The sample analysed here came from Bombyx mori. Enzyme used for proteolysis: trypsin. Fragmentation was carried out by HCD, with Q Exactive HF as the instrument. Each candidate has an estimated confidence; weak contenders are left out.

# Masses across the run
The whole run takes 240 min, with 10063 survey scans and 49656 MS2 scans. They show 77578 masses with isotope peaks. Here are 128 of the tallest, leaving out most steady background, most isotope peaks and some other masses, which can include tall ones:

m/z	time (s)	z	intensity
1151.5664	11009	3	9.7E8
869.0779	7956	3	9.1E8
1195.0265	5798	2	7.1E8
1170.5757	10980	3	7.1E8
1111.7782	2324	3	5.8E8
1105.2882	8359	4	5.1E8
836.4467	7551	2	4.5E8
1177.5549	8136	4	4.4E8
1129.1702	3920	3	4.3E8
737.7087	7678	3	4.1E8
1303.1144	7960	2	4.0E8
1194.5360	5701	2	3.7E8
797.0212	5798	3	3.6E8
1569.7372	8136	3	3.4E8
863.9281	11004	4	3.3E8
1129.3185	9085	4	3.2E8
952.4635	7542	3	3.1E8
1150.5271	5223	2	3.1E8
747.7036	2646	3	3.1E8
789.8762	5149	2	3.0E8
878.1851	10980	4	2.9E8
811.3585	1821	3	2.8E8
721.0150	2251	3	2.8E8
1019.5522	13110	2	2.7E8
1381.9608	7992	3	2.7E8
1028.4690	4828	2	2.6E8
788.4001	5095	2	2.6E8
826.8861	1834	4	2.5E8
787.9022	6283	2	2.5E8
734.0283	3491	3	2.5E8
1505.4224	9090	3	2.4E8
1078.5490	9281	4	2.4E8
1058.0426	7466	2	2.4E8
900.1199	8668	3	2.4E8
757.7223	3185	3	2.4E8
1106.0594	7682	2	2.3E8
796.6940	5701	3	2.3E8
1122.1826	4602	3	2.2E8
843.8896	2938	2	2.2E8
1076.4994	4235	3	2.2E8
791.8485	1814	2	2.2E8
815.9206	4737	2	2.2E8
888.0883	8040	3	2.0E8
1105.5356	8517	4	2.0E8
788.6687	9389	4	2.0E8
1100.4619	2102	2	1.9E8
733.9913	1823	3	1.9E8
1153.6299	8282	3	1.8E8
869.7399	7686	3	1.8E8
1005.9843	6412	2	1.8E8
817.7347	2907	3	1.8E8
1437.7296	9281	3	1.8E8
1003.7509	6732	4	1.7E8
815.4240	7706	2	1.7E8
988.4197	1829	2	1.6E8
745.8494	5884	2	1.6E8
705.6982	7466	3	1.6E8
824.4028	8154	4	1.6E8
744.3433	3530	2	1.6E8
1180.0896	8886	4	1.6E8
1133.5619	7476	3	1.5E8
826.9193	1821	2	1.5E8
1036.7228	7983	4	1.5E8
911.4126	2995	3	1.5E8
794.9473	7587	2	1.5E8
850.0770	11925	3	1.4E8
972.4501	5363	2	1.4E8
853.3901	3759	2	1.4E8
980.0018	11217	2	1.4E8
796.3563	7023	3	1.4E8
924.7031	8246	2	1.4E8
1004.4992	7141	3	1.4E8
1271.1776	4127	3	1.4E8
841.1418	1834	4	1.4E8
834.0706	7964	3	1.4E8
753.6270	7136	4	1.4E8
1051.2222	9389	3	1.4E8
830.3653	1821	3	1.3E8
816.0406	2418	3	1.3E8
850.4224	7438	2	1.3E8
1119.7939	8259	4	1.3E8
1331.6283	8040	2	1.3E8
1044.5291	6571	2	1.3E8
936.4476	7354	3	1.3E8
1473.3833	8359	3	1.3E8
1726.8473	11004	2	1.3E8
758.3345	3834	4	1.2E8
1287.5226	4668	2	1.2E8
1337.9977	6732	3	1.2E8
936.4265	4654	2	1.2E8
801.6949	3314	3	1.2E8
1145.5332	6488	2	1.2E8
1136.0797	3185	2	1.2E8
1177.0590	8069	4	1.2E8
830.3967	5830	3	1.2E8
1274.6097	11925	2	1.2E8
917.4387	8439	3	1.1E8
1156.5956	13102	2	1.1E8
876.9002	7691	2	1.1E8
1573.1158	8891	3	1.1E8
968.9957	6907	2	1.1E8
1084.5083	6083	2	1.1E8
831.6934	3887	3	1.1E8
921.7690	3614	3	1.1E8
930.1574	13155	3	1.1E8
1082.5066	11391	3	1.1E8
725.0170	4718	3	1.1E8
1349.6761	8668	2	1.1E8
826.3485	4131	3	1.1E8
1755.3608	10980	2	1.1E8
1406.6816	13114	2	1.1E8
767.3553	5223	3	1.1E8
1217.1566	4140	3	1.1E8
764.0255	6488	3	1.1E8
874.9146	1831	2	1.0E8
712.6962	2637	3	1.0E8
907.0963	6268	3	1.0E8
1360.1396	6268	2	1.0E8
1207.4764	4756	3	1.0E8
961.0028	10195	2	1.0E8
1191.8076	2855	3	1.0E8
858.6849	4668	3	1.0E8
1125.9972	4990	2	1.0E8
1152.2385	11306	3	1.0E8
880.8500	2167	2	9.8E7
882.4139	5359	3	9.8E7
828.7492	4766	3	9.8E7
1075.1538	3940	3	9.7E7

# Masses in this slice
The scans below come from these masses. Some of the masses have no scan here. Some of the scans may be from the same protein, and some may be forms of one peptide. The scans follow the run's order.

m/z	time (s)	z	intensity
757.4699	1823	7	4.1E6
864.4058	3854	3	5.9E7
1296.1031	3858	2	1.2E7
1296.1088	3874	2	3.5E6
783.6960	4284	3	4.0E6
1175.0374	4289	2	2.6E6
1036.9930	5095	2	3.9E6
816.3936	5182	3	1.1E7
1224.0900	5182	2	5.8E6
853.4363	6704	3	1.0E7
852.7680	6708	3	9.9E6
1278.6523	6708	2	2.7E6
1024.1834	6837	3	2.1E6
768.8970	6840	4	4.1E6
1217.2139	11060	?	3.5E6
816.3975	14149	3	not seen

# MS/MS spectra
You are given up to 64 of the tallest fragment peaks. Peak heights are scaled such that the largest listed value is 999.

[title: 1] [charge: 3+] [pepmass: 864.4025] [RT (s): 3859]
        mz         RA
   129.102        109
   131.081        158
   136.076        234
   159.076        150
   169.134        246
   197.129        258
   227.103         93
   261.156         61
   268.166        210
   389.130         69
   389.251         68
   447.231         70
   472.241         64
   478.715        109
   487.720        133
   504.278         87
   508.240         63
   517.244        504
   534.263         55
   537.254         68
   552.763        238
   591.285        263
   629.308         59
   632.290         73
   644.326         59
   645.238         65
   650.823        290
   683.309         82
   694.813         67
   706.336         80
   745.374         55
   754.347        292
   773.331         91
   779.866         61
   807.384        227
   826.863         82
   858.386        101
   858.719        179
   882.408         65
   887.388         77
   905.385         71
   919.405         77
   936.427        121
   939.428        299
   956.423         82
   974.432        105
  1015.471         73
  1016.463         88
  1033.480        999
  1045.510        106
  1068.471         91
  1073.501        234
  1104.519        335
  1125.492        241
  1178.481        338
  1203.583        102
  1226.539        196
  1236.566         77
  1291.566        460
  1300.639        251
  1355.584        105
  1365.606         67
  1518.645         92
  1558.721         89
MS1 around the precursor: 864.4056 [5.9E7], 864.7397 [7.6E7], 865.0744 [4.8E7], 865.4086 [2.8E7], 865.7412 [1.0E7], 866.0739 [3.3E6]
Peak identities: 261.156 (y2 +NK) | 131.081 (y2++) | 389.251 (y3 +K) | 504.278 (y4 +D) | 706.336 (y6 +SD) | 807.384 (y7 +T) | 936.427 (y8 +E) | 1033.480 (y9 +P) | 517.244 (y9++) | 1104.519 (y10 +A) | 552.763 (y10++) | 1203.583 (y11 +V) | 1300.639 (y12 +P) | 650.823 (y12++) | 159.076 (b2 +SA) | 389.130 (b4 +DD) | 1178.481 (b12) | 1291.566 (b13 +I) | 694.813 (b14++ +P) | 1558.721 (b16 +VA) | 779.866 (b16++) | 129.102 (y1-H2O) | 919.405 (y8-NH3) | 1015.471 (y9-H2O) | 1016.463 (y9-NH3) | 508.240 (y9-H2O++) | 169.134 (internal PV-CO) | 197.129 (internal PV) | 227.103 (internal PE) | 268.166 (internal PVA) | 472.241 (internal KDDI) | 645.238 (internal PETSDD)
Peptide candidates:
1) SADDSATTAKDDIPVAPETSDDKNK, 0.99

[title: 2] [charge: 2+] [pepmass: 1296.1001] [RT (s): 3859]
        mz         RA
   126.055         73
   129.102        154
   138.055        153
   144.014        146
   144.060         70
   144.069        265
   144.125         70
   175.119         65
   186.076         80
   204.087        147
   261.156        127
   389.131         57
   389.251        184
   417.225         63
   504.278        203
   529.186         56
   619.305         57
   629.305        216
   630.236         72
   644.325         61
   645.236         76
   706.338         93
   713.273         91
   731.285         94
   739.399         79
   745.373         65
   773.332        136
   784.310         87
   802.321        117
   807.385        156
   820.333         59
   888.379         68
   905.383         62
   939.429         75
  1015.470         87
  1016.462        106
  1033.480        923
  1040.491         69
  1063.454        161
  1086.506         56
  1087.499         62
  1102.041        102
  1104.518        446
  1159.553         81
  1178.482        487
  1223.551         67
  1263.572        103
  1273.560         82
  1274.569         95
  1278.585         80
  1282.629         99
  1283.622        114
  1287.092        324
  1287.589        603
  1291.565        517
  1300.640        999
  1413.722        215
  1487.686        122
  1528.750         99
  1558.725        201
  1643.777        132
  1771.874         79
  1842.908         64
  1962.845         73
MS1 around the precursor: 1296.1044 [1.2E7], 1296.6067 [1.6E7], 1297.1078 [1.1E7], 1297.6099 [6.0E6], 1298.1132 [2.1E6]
Same neutral mass as scan 1, in a different charge state and at about the same time. Recurring here: scan 1's y2, y3, y4, y6, y7, y9, y10 and y12.
Peak identities: 261.156 (y2 +NK) | 389.251 (y3 +K) | 504.278 (y4 +D) | 619.305 (y5 +D) | 706.338 (y6 +S) | 807.385 (y7 +T) | 1033.480 (y9 +PE) | 1104.518 (y10 +A) | 1300.640 (y12 +PV) | 1413.722 (y13 +I) | 1528.750 (y14 +D) | 1643.777 (y15 +D) | 1771.874 (y16 +K) | 1842.908 (y17 +A) | 1102.041 (y21++) | 1159.553 (y22++ +D) | 389.131 (b4) | 820.333 (b9) | 1063.454 (b11 +KD) | 1178.482 (b12 +D) | 1291.565 (b13 +I) | 1487.686 (b15 +PV) | 1558.725 (b16 +A) | 129.102 (y1-H2O) | 1015.470 (y9-H2O) | 1016.462 (y9-NH3) | 1086.506 (y10-H2O) | 1087.499 (y10-NH3) | 1282.629 (y12-H2O) | 1283.622 (y12-NH3) | 529.186 (b6-H2O) | 630.236 (b7-H2O) | 731.285 (b8-H2O) | 802.321 (b9-H2O) | 1273.560 (b13-H2O) | 1263.572 (a13) | 1287.092 (parent-H2O++) | 1287.589 (parent-NH3++) | 645.236 (internal PETSDD) | 1274.569 (b13-H2O M+1)
Peptide candidates:
1) SADDSATTAKDDIPVAPETSDDKNK, 0.99

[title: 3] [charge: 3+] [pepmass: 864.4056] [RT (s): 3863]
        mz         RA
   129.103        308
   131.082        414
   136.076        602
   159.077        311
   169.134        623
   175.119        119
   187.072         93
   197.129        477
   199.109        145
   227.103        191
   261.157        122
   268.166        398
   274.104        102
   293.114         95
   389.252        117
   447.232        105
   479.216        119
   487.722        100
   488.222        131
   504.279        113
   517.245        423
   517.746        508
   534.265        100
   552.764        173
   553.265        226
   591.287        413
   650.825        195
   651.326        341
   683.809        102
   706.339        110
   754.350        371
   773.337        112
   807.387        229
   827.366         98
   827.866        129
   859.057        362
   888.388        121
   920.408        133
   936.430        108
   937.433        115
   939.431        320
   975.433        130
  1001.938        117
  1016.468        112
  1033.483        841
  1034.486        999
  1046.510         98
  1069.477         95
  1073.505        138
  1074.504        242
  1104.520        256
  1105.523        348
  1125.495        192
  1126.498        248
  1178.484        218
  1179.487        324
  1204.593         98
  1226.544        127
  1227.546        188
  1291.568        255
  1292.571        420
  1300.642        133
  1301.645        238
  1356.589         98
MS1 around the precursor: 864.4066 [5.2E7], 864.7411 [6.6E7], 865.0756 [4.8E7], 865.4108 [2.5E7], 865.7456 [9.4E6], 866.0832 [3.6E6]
The same precursor as scan 1 and at about the same time. Recurring here: that scan's y7, y8, y9, y9++, y10, y10++, y12 and y12++.
Peak identities: 261.157 (y2 +NK) | 131.082 (y2++) | 389.252 (y3 +K) | 504.279 (y4 +D) | 706.339 (y6 +SD) | 807.387 (y7 +T) | 936.430 (y8 +E) | 1033.483 (y9 +P) | 517.245 (y9++) | 1104.520 (y10 +A) | 552.764 (y10++) | 1300.642 (y12 +PV) | 650.825 (y12++) | 159.077 (b2 +SA) | 274.104 (b3 +D) | 1178.484 (b12) | 1291.568 (b13 +I) | 129.103 (y1-H2O) | 268.166 (internal PVA) | 517.746 (y9++ M+1) | 553.265 (y10++ M+1) | 937.433 (y8 M+1) | 1034.486 (y9 M+1) | 1105.523 (y10 M+1)
Peptide candidates:
1) SADDSATTAKDDIPVAPETSDDKNK, 0.99

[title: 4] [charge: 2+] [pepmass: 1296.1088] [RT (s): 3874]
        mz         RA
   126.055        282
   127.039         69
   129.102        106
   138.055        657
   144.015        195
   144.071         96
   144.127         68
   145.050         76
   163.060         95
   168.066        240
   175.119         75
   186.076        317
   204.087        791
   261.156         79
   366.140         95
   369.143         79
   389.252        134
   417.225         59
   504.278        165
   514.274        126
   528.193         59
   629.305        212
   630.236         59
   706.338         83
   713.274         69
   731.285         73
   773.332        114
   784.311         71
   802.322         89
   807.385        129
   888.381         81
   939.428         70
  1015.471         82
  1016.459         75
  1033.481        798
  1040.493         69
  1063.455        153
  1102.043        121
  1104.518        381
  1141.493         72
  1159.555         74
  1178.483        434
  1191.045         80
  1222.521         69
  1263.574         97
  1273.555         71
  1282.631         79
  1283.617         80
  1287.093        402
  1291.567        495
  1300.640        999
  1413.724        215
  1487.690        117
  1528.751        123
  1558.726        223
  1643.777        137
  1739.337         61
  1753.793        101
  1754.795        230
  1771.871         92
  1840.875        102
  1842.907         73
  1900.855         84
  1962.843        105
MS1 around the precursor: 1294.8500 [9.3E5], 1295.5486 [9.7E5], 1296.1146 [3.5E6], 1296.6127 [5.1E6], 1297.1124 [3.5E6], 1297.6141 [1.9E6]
The same neutral mass as scan 3, in a different charge state and at about the same time. Recurring here: that scan's y2, y3, y4, y6, y7, y9, y10 and y12.
Peak identities: 261.156 (y2 +NK) | 389.252 (y3 +K) | 504.278 (y4 +D) | 706.338 (y6 +SD) | 807.385 (y7 +T) | 1033.481 (y9 +PE) | 1104.518 (y10 +A) | 1300.640 (y12 +PV) | 1413.724 (y13 +I) | 1528.751 (y14 +D) | 1643.777 (y15 +D) | 1771.871 (y16 +K) | 1842.907 (y17 +A) | 1102.043 (y21++) | 1159.555 (y22++ +D) | 1063.455 (b11) | 1178.483 (b12 +D) | 1291.567 (b13 +I) | 1487.690 (b15 +PV) | 1558.726 (b16 +A) | 129.102 (y1-H2O) | 1015.471 (y9-H2O) | 1016.459 (y9-NH3) | 1282.631 (y12-H2O) | 1283.617 (y12-NH3) | 630.236 (b7-H2O) | 731.285 (b8-H2O) | 802.322 (b9-H2O) | 1273.555 (b13-H2O) | 1263.574 (a13) | 1287.093 (parent-H2O++)
Peptide candidates:
1) SADDSATTAKDDIPVAPETSDDKNK, 0.99

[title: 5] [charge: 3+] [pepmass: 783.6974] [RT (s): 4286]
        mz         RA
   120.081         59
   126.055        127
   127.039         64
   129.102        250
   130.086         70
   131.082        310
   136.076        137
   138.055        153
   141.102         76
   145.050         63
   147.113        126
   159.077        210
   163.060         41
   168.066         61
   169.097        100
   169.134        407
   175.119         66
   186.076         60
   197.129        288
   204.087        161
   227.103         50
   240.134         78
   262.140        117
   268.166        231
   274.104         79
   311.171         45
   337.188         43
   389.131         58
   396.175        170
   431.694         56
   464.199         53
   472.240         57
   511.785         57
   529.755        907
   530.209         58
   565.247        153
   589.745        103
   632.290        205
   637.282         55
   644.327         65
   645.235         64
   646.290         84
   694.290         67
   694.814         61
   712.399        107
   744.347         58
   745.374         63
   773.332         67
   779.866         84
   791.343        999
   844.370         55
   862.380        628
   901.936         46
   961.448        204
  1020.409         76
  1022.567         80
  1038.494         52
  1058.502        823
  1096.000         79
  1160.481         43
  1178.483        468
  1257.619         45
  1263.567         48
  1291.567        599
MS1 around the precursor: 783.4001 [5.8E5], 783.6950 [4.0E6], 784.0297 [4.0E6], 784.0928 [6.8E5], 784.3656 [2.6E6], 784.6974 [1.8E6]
Relative to scan 2, the neutral mass is about 242.12 Da lighter. The peaks in common include scan 2's b4, b12 and b13. Shifted by that mass, divided by the ion's charge: scan 2's y12 to 1058.502 (y10 here), y22++ to 1038.494 (y20++ here).
Peak identities: 147.113 (y1 +K) | 262.140 (y2 +D) | 464.199 (y4 +SD) | 565.247 (y5 +T) | 694.290 (y6 +E) | 791.343 (y7 +P) | 396.175 (y7++) | 862.380 (y8 +A) | 431.694 (y8++) | 961.448 (y9 +V) | 1058.502 (y10 +P) | 529.755 (y10++) | 901.936 (y17++) | 1038.494 (y20++ +DSA) | 1096.000 (y21++ +D) | 159.077 (b2 +SA) | 274.104 (b3 +D) | 389.131 (b4 +D) | 1178.483 (b12) | 589.745 (b12++) | 1291.567 (b13 +I) | 646.290 (b13++) | 694.814 (b14++ +P) | 744.347 (b15++ +V) | 779.866 (b16++ +A) | 129.102 (y1-H2O) | 130.086 (y1-NH3) | 773.332 (y7-H2O) | 844.370 (y8-H2O) | 1160.481 (b12-H2O) | 637.282 (b13-H2O++) | 131.082 (a2) | 1263.567 (a13) | 141.102 (internal AP-CO) | 169.097 (internal AP) | 169.134 (internal PV-CO) | 197.129 (internal PV) | 227.103 (internal PE) | 268.166 (internal PVA) | 472.240 (internal KDDI) | 530.209 (internal PETSD) | 645.235 (internal PETSDD)
Peptide candidates:
1) SADDSATTAKDDIPVAPETSDDK, 0.99

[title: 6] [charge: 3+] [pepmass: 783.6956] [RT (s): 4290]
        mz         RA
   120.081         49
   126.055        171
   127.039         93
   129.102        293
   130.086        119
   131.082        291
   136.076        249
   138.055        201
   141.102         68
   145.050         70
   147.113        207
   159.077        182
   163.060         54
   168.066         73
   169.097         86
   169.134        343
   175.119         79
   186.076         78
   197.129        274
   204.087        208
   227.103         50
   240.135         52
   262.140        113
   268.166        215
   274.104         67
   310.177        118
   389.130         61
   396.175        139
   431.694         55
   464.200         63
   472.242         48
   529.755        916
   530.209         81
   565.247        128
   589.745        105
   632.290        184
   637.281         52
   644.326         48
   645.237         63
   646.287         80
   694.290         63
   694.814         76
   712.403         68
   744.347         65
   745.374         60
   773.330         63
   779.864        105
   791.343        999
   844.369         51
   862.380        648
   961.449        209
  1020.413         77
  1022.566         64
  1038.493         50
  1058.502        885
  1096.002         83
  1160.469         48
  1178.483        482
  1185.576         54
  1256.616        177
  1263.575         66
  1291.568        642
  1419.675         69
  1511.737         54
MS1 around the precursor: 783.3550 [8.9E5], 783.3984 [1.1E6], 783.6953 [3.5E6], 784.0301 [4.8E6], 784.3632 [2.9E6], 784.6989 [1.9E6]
The same precursor as scan 5 and at about the same time. Shared peaks include scan 5's y7++, y8, y8++, y9, y10, y10++, y20++ and y21++.
Peak identities: 147.113 (y1 +K) | 262.140 (y2 +D) | 464.200 (y4 +SD) | 565.247 (y5 +T) | 694.290 (y6 +E) | 791.343 (y7 +P) | 396.175 (y7++) | 862.380 (y8 +A) | 431.694 (y8++) | 961.449 (y9 +V) | 1058.502 (y10 +P) | 529.755 (y10++) | 1038.493 (y20++) | 1096.002 (y21++ +D) | 159.077 (b2 +SA) | 274.104 (b3 +D) | 389.130 (b4 +D) | 1178.483 (b12) | 589.745 (b12++) | 1291.568 (b13 +I) | 646.287 (b13++) | 694.814 (b14++ +P) | 744.347 (b15++ +V) | 779.864 (b16++ +A) | 129.102 (y1-H2O) | 130.086 (y1-NH3) | 773.330 (y7-H2O) | 844.369 (y8-H2O) | 1511.737 (y14-H2O) | 1160.469 (b12-H2O) | 637.281 (b13-H2O++) | 131.082 (a2) | 1263.575 (a13) | 141.102 (internal AP-CO) | 169.097 (internal AP) | 169.134 (internal PV-CO) | 197.129 (internal PV) | 227.103 (internal PE) | 268.166 (internal PVA) | 472.242 (internal KDDI) | 530.209 (internal PETSD) | 645.237 (internal PETSDD)
Peptide candidates:
1) SADDSATTAKDDIPVAPETSDDK, 0.99

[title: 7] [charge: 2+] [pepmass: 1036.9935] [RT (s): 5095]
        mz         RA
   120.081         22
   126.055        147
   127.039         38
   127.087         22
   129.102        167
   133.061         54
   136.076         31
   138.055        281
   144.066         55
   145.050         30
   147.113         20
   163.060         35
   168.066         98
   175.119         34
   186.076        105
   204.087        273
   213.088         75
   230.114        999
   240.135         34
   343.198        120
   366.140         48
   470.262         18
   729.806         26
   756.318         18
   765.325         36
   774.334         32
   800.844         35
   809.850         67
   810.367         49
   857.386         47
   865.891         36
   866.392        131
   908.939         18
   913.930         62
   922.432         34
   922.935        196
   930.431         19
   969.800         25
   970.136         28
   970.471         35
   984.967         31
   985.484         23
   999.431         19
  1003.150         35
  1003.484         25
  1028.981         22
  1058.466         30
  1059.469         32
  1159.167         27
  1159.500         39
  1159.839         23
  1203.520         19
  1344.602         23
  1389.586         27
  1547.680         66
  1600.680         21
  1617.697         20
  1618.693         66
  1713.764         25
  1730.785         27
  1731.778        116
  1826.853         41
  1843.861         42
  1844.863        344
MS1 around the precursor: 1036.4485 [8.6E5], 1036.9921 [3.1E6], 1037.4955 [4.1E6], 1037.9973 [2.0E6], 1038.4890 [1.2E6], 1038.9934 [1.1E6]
Peak identities: 133.061 (y1 +N) | 230.114 (y2 +P) | 343.198 (y3 +I) | 1058.466 (b10) | 1617.697 (b17) | 1730.785 (b18 +I) | 865.891 (b18++) | 1843.861 (b19 +I) | 922.432 (b19++) | 213.088 (y2-NH3) | 857.386 (b18-NH3++) | 1059.469 (b10 M+1)
Peptide candidates:
1) EEKPSATDAEGSADSAAIIPN, 0.85

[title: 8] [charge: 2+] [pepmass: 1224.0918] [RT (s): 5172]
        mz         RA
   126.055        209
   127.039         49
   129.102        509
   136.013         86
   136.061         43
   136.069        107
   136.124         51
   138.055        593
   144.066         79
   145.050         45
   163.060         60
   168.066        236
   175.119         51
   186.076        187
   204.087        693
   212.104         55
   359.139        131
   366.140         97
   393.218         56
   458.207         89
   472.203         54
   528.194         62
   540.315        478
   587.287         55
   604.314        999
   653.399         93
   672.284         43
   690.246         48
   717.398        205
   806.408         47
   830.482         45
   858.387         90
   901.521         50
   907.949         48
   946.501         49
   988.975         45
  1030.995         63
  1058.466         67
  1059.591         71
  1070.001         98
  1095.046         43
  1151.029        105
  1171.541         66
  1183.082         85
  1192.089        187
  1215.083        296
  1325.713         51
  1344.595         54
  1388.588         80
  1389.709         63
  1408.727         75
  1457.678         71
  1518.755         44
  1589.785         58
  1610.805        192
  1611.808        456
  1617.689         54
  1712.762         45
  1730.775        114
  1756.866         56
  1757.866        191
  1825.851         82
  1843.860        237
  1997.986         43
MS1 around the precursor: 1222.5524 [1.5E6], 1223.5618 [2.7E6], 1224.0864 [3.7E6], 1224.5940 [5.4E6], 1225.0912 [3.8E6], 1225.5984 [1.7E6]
Compared with scan 7, the neutral mass is about 374.20 Da heavier. The peaks in common include that scan's b10, b17, b18 and b19. Shifted by that mass: scan 7's y2 to 604.314 (y5 here), y3 to 717.398 (y6 here).
Peak identities: 393.218 (y3 +M[Oxidation]VK) | 604.314 (y5 +PN) | 717.398 (y6 +I) | 830.482 (y7 +I) | 901.521 (y8 +A) | 1059.591 (y10 +SA) | 1389.709 (y14) | 1518.755 (y15 +E) | 1589.785 (y16 +A) | 1030.995 (y21++) | 1095.046 (y22++ +K) | 858.387 (b8) | 1058.466 (b10 +AE) | 1388.588 (b14) | 1617.689 (b17 +SAA) | 1730.775 (b18 +I) | 1843.860 (b19 +I) | 1151.029 (b23++) | 129.102 (y1-H2O) | 540.315 (y5-CH4SO) | 587.287 (y5-NH3) | 653.399 (y6-CH4SO) | 1325.713 (y14-CH4SO) | 1712.762 (b18-H2O) | 1825.851 (b19-H2O) | 1192.089 (parent-CH4SO++) | 1215.083 (parent-H2O++) | 359.139 (internal PNM[Oxidation]) | 458.207 (internal PNM[Oxidation]V) | 472.203 (internal PSATD)
Peptide candidates:
1) EEKPSATDAEGSADSAAIIPNM[Oxidation]VK, 0.99

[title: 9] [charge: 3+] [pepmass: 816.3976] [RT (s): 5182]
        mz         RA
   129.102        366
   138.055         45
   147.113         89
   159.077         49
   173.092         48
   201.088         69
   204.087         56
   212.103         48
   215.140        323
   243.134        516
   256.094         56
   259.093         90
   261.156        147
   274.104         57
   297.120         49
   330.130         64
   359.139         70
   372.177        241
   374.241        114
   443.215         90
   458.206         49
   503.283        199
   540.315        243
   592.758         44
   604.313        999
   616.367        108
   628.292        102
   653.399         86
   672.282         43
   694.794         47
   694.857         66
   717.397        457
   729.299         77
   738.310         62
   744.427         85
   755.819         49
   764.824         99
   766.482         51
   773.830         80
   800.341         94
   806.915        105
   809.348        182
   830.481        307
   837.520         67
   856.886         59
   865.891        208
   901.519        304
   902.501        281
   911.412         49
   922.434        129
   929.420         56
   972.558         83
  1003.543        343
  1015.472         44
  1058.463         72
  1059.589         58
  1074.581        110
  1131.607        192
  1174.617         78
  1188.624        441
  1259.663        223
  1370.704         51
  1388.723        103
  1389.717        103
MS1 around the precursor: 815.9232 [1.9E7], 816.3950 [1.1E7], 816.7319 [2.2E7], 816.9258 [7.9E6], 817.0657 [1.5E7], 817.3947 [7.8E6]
Same neutral mass as scan 8, at another charge and at about the same time. Shared peaks include scan 8's b10, y5, y6, y7, y8, y10 and y14.
Peak identities: 147.113 (y1 +K) | 604.313 (y5) | 717.397 (y6 +I) | 830.481 (y7 +I) | 901.519 (y8 +A) | 972.558 (y9 +A) | 1059.589 (y10 +S) | 1174.617 (y11 +D) | 1389.717 (y14 +GSA) | 259.093 (b2 +EE) | 929.420 (b9) | 1058.463 (b10 +E) | 694.794 (b14++) | 738.310 (b15++ +S) | 773.830 (b16++ +A) | 809.348 (b17++ +A) | 865.891 (b18++ +I) | 922.434 (b19++ +I) | 129.102 (y1-H2O) | 540.315 (y5-CH4SO) | 653.399 (y6-CH4SO) | 766.482 (y7-CH4SO) | 837.520 (y8-CH4SO) | 911.412 (b9-H2O) | 592.758 (b12-H2O++) | 729.299 (b15-H2O++) | 764.824 (b16-H2O++) | 800.341 (b17-H2O++) | 856.886 (b18-H2O++) | 159.077 (internal SA) | 173.092 (internal AT) | 201.088 (internal AE) | 212.103 (internal PN) | 256.094 (internal EGS-H2O) | 274.104 (internal EGS) | 359.139 (internal PNM[Oxidation]) | 458.206 (internal PNM[Oxidation]V)
Peptide candidates:
1) EEKPSATDAEGSADSAAIIPNM[Oxidation]VK, 0.99
Likely co-fragmented peptide: LEEAGGATSAQIELNK, charge 2, m/z 815.92; its peaks: 243.134 (b2) | 261.156 (y2) | 372.177 (b3) | 374.241 (y3) | 443.215 (b4) | 503.283 (y4) | 616.367 (y5) | 628.292 (b7) | 744.427 (y6) | 902.501 (y8) | 1003.543 (y9) | 1015.472 (b11) | 1074.581 (y10) | 1131.607 (y11) | 1188.624 (y12) | 1259.663 (y13)

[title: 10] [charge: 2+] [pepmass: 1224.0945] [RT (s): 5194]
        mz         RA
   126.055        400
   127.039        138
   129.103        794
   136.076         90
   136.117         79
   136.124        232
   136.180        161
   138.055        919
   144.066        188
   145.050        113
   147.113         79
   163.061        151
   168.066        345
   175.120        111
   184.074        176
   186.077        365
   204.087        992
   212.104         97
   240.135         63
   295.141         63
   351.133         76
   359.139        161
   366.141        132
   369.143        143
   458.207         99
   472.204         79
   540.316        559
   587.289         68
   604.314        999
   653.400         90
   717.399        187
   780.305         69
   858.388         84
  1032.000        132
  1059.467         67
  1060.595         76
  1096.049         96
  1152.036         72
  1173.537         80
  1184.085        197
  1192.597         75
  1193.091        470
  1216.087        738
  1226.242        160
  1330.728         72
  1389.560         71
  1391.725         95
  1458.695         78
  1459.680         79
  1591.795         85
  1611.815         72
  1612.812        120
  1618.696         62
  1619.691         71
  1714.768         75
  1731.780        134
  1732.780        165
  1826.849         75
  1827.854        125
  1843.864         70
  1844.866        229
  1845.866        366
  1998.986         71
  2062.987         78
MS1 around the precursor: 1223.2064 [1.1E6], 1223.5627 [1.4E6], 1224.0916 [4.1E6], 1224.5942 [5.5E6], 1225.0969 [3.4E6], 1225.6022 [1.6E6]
The same neutral mass as scan 9, at another charge and at about the same time. The peaks in common include scan 9's y1, y5 and y6.
Peak identities: 147.113 (y1 +K) | 604.314 (y5) | 717.399 (y6 +I) | 858.388 (b8) | 1843.864 (b19) | 129.103 (y1-H2O) | 540.316 (y5-CH4SO) | 587.289 (y5-NH3) | 653.400 (y6-CH4SO) | 1826.849 (b19-NH3) | 1827.854 (b19-NH3 M+1)
Peptide candidates:
1) EEKPSATDAEGSADSAAIIPNM[Oxidation]VK, 0.60

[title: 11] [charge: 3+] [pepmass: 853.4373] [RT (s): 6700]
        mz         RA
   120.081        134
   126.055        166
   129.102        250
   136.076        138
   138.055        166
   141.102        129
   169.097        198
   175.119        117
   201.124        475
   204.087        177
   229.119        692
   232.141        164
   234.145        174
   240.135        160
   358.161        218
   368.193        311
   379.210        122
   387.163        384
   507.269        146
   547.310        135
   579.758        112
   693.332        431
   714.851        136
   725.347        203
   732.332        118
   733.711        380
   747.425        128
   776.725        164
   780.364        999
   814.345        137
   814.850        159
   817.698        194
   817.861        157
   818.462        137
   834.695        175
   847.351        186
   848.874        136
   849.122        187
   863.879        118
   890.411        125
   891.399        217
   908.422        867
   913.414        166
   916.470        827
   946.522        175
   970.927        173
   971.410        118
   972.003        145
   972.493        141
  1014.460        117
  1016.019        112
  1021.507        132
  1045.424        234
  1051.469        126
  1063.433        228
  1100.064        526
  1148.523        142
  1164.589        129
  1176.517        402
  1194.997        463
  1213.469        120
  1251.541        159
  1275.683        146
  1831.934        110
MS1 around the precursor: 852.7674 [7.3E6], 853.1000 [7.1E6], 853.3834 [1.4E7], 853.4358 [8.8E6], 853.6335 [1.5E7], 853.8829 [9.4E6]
Peak identities: 234.145 (y2 +SK) | 547.310 (y5 +AEI) | 747.425 (y7 +TV) | 818.462 (y8 +A) | 946.522 (y9 +Q) | 1275.683 (y12 +TEV) | 1831.934 (y17) | 916.470 (y17++) | 1016.019 (y19++ +AQ) | 1100.064 (y21++ +PA) | 733.711 (y21+++) | 1164.589 (y22++ +E) | 776.725 (y22+++) | 229.119 (b2 +VE) | 358.161 (b3 +E) | 725.347 (b7) | 129.102 (y1-H2O) | 201.124 (a2) | 240.135 (internal PAA) | 368.193 (internal PAAQ)
Peptide candidates:
1) VEEPAAQPEDSKTEVQATVAEISK via the M+2 peak, 0.90

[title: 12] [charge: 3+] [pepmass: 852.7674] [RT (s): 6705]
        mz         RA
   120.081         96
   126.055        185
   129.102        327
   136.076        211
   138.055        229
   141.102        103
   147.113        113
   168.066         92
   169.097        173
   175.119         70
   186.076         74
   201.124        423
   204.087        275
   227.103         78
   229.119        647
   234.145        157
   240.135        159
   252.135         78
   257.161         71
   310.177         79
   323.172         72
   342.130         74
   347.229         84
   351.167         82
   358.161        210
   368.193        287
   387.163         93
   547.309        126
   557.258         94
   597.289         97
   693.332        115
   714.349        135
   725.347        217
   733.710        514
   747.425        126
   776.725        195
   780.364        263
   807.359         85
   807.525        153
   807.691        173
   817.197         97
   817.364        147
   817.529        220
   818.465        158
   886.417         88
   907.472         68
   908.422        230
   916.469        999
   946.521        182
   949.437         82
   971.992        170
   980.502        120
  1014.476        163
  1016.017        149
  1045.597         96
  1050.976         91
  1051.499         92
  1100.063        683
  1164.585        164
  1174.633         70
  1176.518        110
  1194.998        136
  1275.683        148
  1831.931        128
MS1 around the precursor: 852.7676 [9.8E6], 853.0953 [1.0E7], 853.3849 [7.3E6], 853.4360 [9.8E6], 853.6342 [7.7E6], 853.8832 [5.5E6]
Peak identities: 147.113 (y1 +K) | 234.145 (y2 +S) | 347.229 (y3 +I) | 547.309 (y5 +AE) | 747.425 (y7 +TV) | 818.465 (y8 +A) | 946.521 (y9 +Q) | 1045.597 (y10 +V) | 1174.633 (y11 +E) | 1275.683 (y12 +T) | 1831.931 (y17) | 916.469 (y17++) | 980.502 (y18++ +Q) | 1016.017 (y19++ +A) | 1100.063 (y21++ +PA) | 733.710 (y21+++) | 1164.585 (y22++ +E) | 776.725 (y22+++) | 229.119 (b2 +VE) | 358.161 (b3 +E) | 597.289 (b6 +PAA) | 725.347 (b7 +Q) | 129.102 (y1-H2O) | 907.472 (y17-H2O++) | 971.992 (y18-NH3++) | 201.124 (a2) | 141.102 (internal PA-CO) | 169.097 (internal PA) | 227.103 (internal EP) | 240.135 (internal PAA) | 342.130 (internal PED) | 368.193 (internal PAAQ) | 557.258 (internal PEDSK)
Peptide candidates:
1) VEEPAAQPEDSKTEVQATVAEISK, 0.99

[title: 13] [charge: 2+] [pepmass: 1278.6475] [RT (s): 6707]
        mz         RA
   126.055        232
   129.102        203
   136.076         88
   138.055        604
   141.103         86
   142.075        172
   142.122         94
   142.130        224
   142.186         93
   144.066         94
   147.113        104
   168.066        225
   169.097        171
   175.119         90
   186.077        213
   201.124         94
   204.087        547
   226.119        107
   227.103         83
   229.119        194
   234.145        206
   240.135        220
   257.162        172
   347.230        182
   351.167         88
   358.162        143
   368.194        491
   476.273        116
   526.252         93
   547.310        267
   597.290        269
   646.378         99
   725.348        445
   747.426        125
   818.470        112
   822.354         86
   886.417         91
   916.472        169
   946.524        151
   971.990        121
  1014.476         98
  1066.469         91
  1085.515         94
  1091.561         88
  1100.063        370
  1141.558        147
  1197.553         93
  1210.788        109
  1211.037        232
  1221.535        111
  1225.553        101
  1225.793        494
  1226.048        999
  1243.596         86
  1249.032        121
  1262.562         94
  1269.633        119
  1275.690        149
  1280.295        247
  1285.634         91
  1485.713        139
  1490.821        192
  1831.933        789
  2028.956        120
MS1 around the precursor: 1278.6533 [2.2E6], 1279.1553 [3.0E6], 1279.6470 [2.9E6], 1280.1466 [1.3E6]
Same neutral mass as scan 12, in a different charge state and at about the same time. Recurring here: that scan's y5, y7, y8, y9, y12, y17, y17++ and y21++.
Peak identities: 147.113 (y1 +K) | 234.145 (y2 +S) | 347.230 (y3 +I) | 476.273 (y4 +E) | 547.310 (y5 +A) | 646.378 (y6 +V) | 747.426 (y7 +T) | 818.470 (y8 +A) | 946.524 (y9 +Q) | 1275.690 (y12 +TEV) | 1490.821 (y14 +SK) | 1831.933 (y17 +PED) | 916.472 (y17++) | 1100.063 (y21++) | 229.119 (b2 +VE) | 358.162 (b3 +E) | 526.252 (b5 +PA) | 597.290 (b6 +A) | 725.348 (b7 +Q) | 1066.469 (b10 +PED) | 129.102 (y1-H2O) | 971.990 (y18-NH3++) | 201.124 (a2) | 1269.633 (parent-H2O++) | 240.135 (internal PAA) | 368.194 (internal PAAQ)
Peptide candidates:
1) VEEPAAQPEDSKTEVQATVAEISK, 0.99

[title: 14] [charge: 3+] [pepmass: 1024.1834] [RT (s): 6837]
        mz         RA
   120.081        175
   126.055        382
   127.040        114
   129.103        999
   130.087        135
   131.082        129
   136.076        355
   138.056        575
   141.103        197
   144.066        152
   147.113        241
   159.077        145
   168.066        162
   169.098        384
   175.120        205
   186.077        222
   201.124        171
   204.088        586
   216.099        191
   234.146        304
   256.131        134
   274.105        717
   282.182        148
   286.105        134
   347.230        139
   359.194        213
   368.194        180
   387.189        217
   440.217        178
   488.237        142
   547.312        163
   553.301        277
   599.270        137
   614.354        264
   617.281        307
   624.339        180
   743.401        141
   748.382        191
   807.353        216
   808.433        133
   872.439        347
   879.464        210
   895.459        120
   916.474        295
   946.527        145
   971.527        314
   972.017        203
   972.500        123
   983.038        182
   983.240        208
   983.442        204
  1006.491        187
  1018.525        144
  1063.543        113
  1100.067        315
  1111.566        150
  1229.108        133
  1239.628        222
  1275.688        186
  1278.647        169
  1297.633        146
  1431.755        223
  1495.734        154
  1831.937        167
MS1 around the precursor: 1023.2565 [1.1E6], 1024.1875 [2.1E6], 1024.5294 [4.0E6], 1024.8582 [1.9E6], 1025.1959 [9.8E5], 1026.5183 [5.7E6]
Relative to scan 13, this peptide measures about 514.25 Da heavier. Shared peaks include scan 13's y2, y3, y5, y9, y12, y17, y17++ and y21++.
Peak identities: 147.113 (y1 +K) | 234.146 (y2 +S) | 347.230 (y3 +I) | 547.312 (y5 +AE) | 946.527 (y9) | 1275.688 (y12 +TEV) | 1831.937 (y17) | 916.474 (y17++) | 1100.067 (y21++) | 1229.108 (y23++ +EE) | 1278.647 (y24++ +V) | 159.077 (b2 +SA) | 274.105 (b3 +D) | 387.189 (b4 +I) | 614.354 (b6 +KV) | 743.401 (b7 +E) | 872.439 (b8 +E) | 1111.566 (b11 +PAA) | 1239.628 (b12 +Q) | 129.103 (y1-H2O) | 130.087 (y1-NH3) | 131.082 (a2) | 359.194 (a4) | 368.194 (internal PAAQ)
Peptide candidates:
1) SADIKVEEPAAQPEDSKTEVQATVAEISK, 0.99

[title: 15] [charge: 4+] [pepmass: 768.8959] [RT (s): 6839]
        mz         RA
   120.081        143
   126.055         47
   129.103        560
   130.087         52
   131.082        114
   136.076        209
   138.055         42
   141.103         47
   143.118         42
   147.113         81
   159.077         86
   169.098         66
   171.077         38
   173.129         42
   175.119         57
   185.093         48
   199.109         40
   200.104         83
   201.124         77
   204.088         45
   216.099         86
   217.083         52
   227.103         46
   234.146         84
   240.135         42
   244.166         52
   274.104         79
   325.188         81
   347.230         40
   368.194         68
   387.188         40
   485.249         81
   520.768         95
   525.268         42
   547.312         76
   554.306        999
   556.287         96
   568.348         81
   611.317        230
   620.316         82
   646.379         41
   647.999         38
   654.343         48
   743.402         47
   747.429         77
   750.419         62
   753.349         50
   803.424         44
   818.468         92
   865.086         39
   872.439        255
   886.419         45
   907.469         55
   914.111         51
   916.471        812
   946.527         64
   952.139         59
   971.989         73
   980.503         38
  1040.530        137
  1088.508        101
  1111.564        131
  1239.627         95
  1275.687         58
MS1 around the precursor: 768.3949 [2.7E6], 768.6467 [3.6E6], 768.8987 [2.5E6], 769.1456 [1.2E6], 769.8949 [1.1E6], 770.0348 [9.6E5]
Peak identities: 147.113 (y1 +K) | 234.146 (y2 +S) | 347.230 (y3 +I) | 547.312 (y5 +AE) | 646.379 (y6 +V) | 747.429 (y7 +T) | 818.468 (y8 +A) | 946.527 (y9 +Q) | 1275.687 (y12 +TEV) | 803.424 (y15++ +DSK) | 916.471 (y17++ +PE) | 611.317 (y17+++) | 980.503 (y18++ +Q) | 159.077 (b2 +SA) | 274.104 (b3 +D) | 387.188 (b4 +I) | 743.402 (b7 +KVE) | 872.439 (b8 +E) | 485.249 (b9++ +P) | 1040.530 (b10 +A) | 520.768 (b10++) | 1111.564 (b11 +A) | 556.287 (b11++) | 1239.627 (b12 +Q) | 620.316 (b12++) | 129.103 (y1-H2O) | 130.087 (y1-NH3) | 907.469 (y17-H2O++) | 971.989 (y18-NH3++) | 131.082 (a2) | 141.103 (internal PA-CO) | 169.098 (internal PA) | 173.129 (internal TV-CO) | 199.109 (internal EP-CO) | 200.104 (internal AQ) | 201.124 (internal TV) | 227.103 (internal EP) | 240.135 (internal PAA) | 368.194 (internal PAAQ)
Peptide candidates:
1) SADIKVEEPAAQPEDSKTEVQATVAEISK via the M+2 peak, 0.99

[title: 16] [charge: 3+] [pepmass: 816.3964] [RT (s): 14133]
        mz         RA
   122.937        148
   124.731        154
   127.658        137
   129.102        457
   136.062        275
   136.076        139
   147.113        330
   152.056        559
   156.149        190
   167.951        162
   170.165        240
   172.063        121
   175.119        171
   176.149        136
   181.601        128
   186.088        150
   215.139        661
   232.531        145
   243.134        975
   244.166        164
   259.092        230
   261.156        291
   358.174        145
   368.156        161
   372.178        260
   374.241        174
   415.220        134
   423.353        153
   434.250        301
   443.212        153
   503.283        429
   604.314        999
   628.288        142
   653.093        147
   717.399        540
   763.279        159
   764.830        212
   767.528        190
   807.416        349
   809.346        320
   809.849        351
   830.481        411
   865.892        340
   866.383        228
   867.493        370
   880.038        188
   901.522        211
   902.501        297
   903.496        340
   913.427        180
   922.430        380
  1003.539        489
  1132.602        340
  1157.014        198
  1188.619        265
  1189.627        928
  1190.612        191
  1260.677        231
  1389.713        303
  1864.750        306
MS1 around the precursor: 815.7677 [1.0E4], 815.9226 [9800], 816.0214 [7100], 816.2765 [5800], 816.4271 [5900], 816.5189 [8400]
Same neutral mass as scan 8, at another charge, but 149 min later. The peaks in common include scan 8's y5, y6, y7, y8 and y14.
Peak identities: 147.113 (y1 +K) | 604.314 (y5) | 717.399 (y6 +I) | 830.481 (y7 +I) | 901.522 (y8 +A) | 1389.713 (y14) | 259.092 (b2 +EE) | 372.178 (b7++) | 809.346 (b17++) | 865.892 (b18++ +I) | 922.430 (b19++ +I) | 129.102 (y1-H2O) | 764.830 (b16-H2O++) | 913.427 (b19-H2O++) | 809.849 (b17++ M+1)
Peptide candidates:
1) EEKPSATDAEGSADSAAIIPNM[Oxidation]VK, 0.90
Likely co-fragmented peptide: LEEAGGATSAQIELNK, charge 2, m/z 815.92; its peaks: 243.134 (b2) | 261.156 (y2) | 374.241 (y3) | 443.212 (b4) | 503.283 (y4) | 902.501 (y8) | 1003.539 (y9) | 1188.619 (y12)

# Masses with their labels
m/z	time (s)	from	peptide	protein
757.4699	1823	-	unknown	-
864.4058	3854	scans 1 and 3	SADDSATTAKDDIPVAPETSDDKNK	Uncharacterized protein (A0A8R2GCP9)
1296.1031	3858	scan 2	SADDSATTAKDDIPVAPETSDDKNK	Uncharacterized protein (A0A8R2GCP9)
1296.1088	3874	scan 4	SADDSATTAKDDIPVAPETSDDKNK	Uncharacterized protein (A0A8R2GCP9)
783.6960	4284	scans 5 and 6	SADDSATTAKDDIPVAPETSDDK	Uncharacterized protein (A0A8R2GCP9)
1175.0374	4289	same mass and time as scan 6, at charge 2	SADDSATTAKDDIPVAPETSDDK	Uncharacterized protein (A0A8R2GCP9)
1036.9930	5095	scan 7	EEKPSATDAEGSADSAAIIPN	Uncharacterized protein (A0A8R2GCP9)
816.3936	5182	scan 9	EEKPSATDAEGSADSAAIIPNM[Oxidation]VK	Uncharacterized protein (A0A8R2GCP9)
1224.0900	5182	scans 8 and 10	EEKPSATDAEGSADSAAIIPNM[Oxidation]VK	Uncharacterized protein (A0A8R2GCP9)
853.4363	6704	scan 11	VEEPAAQPEDSKTEVQATVAEISK via the M+2 peak	Uncharacterized protein (A0A8R2GCP9)
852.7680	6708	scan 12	VEEPAAQPEDSKTEVQATVAEISK	Uncharacterized protein (A0A8R2GCP9)
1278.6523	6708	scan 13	VEEPAAQPEDSKTEVQATVAEISK	Uncharacterized protein (A0A8R2GCP9)
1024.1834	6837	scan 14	SADIKVEEPAAQPEDSKTEVQATVAEISK	Uncharacterized protein (A0A8R2GCP9)
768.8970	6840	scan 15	SADIKVEEPAAQPEDSKTEVQATVAEISK via the M+2 peak	Uncharacterized protein (A0A8R2GCP9)
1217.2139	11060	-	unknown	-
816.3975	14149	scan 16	EEKPSATDAEGSADSAAIIPNM[Oxidation]VK	Uncharacterized protein (A0A8R2GCP9)

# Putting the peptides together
- Scans 1, 2, 3, 4, 5, 6, 7, 8, 9, 11, 12, 13, 14, 15 and 16: 6 peptides of Uncharacterized protein (778506, A0A8R2GCP9). These scans cover residues 134-186 and 239-263 of its 292 residues. Scan 10 may belong here too.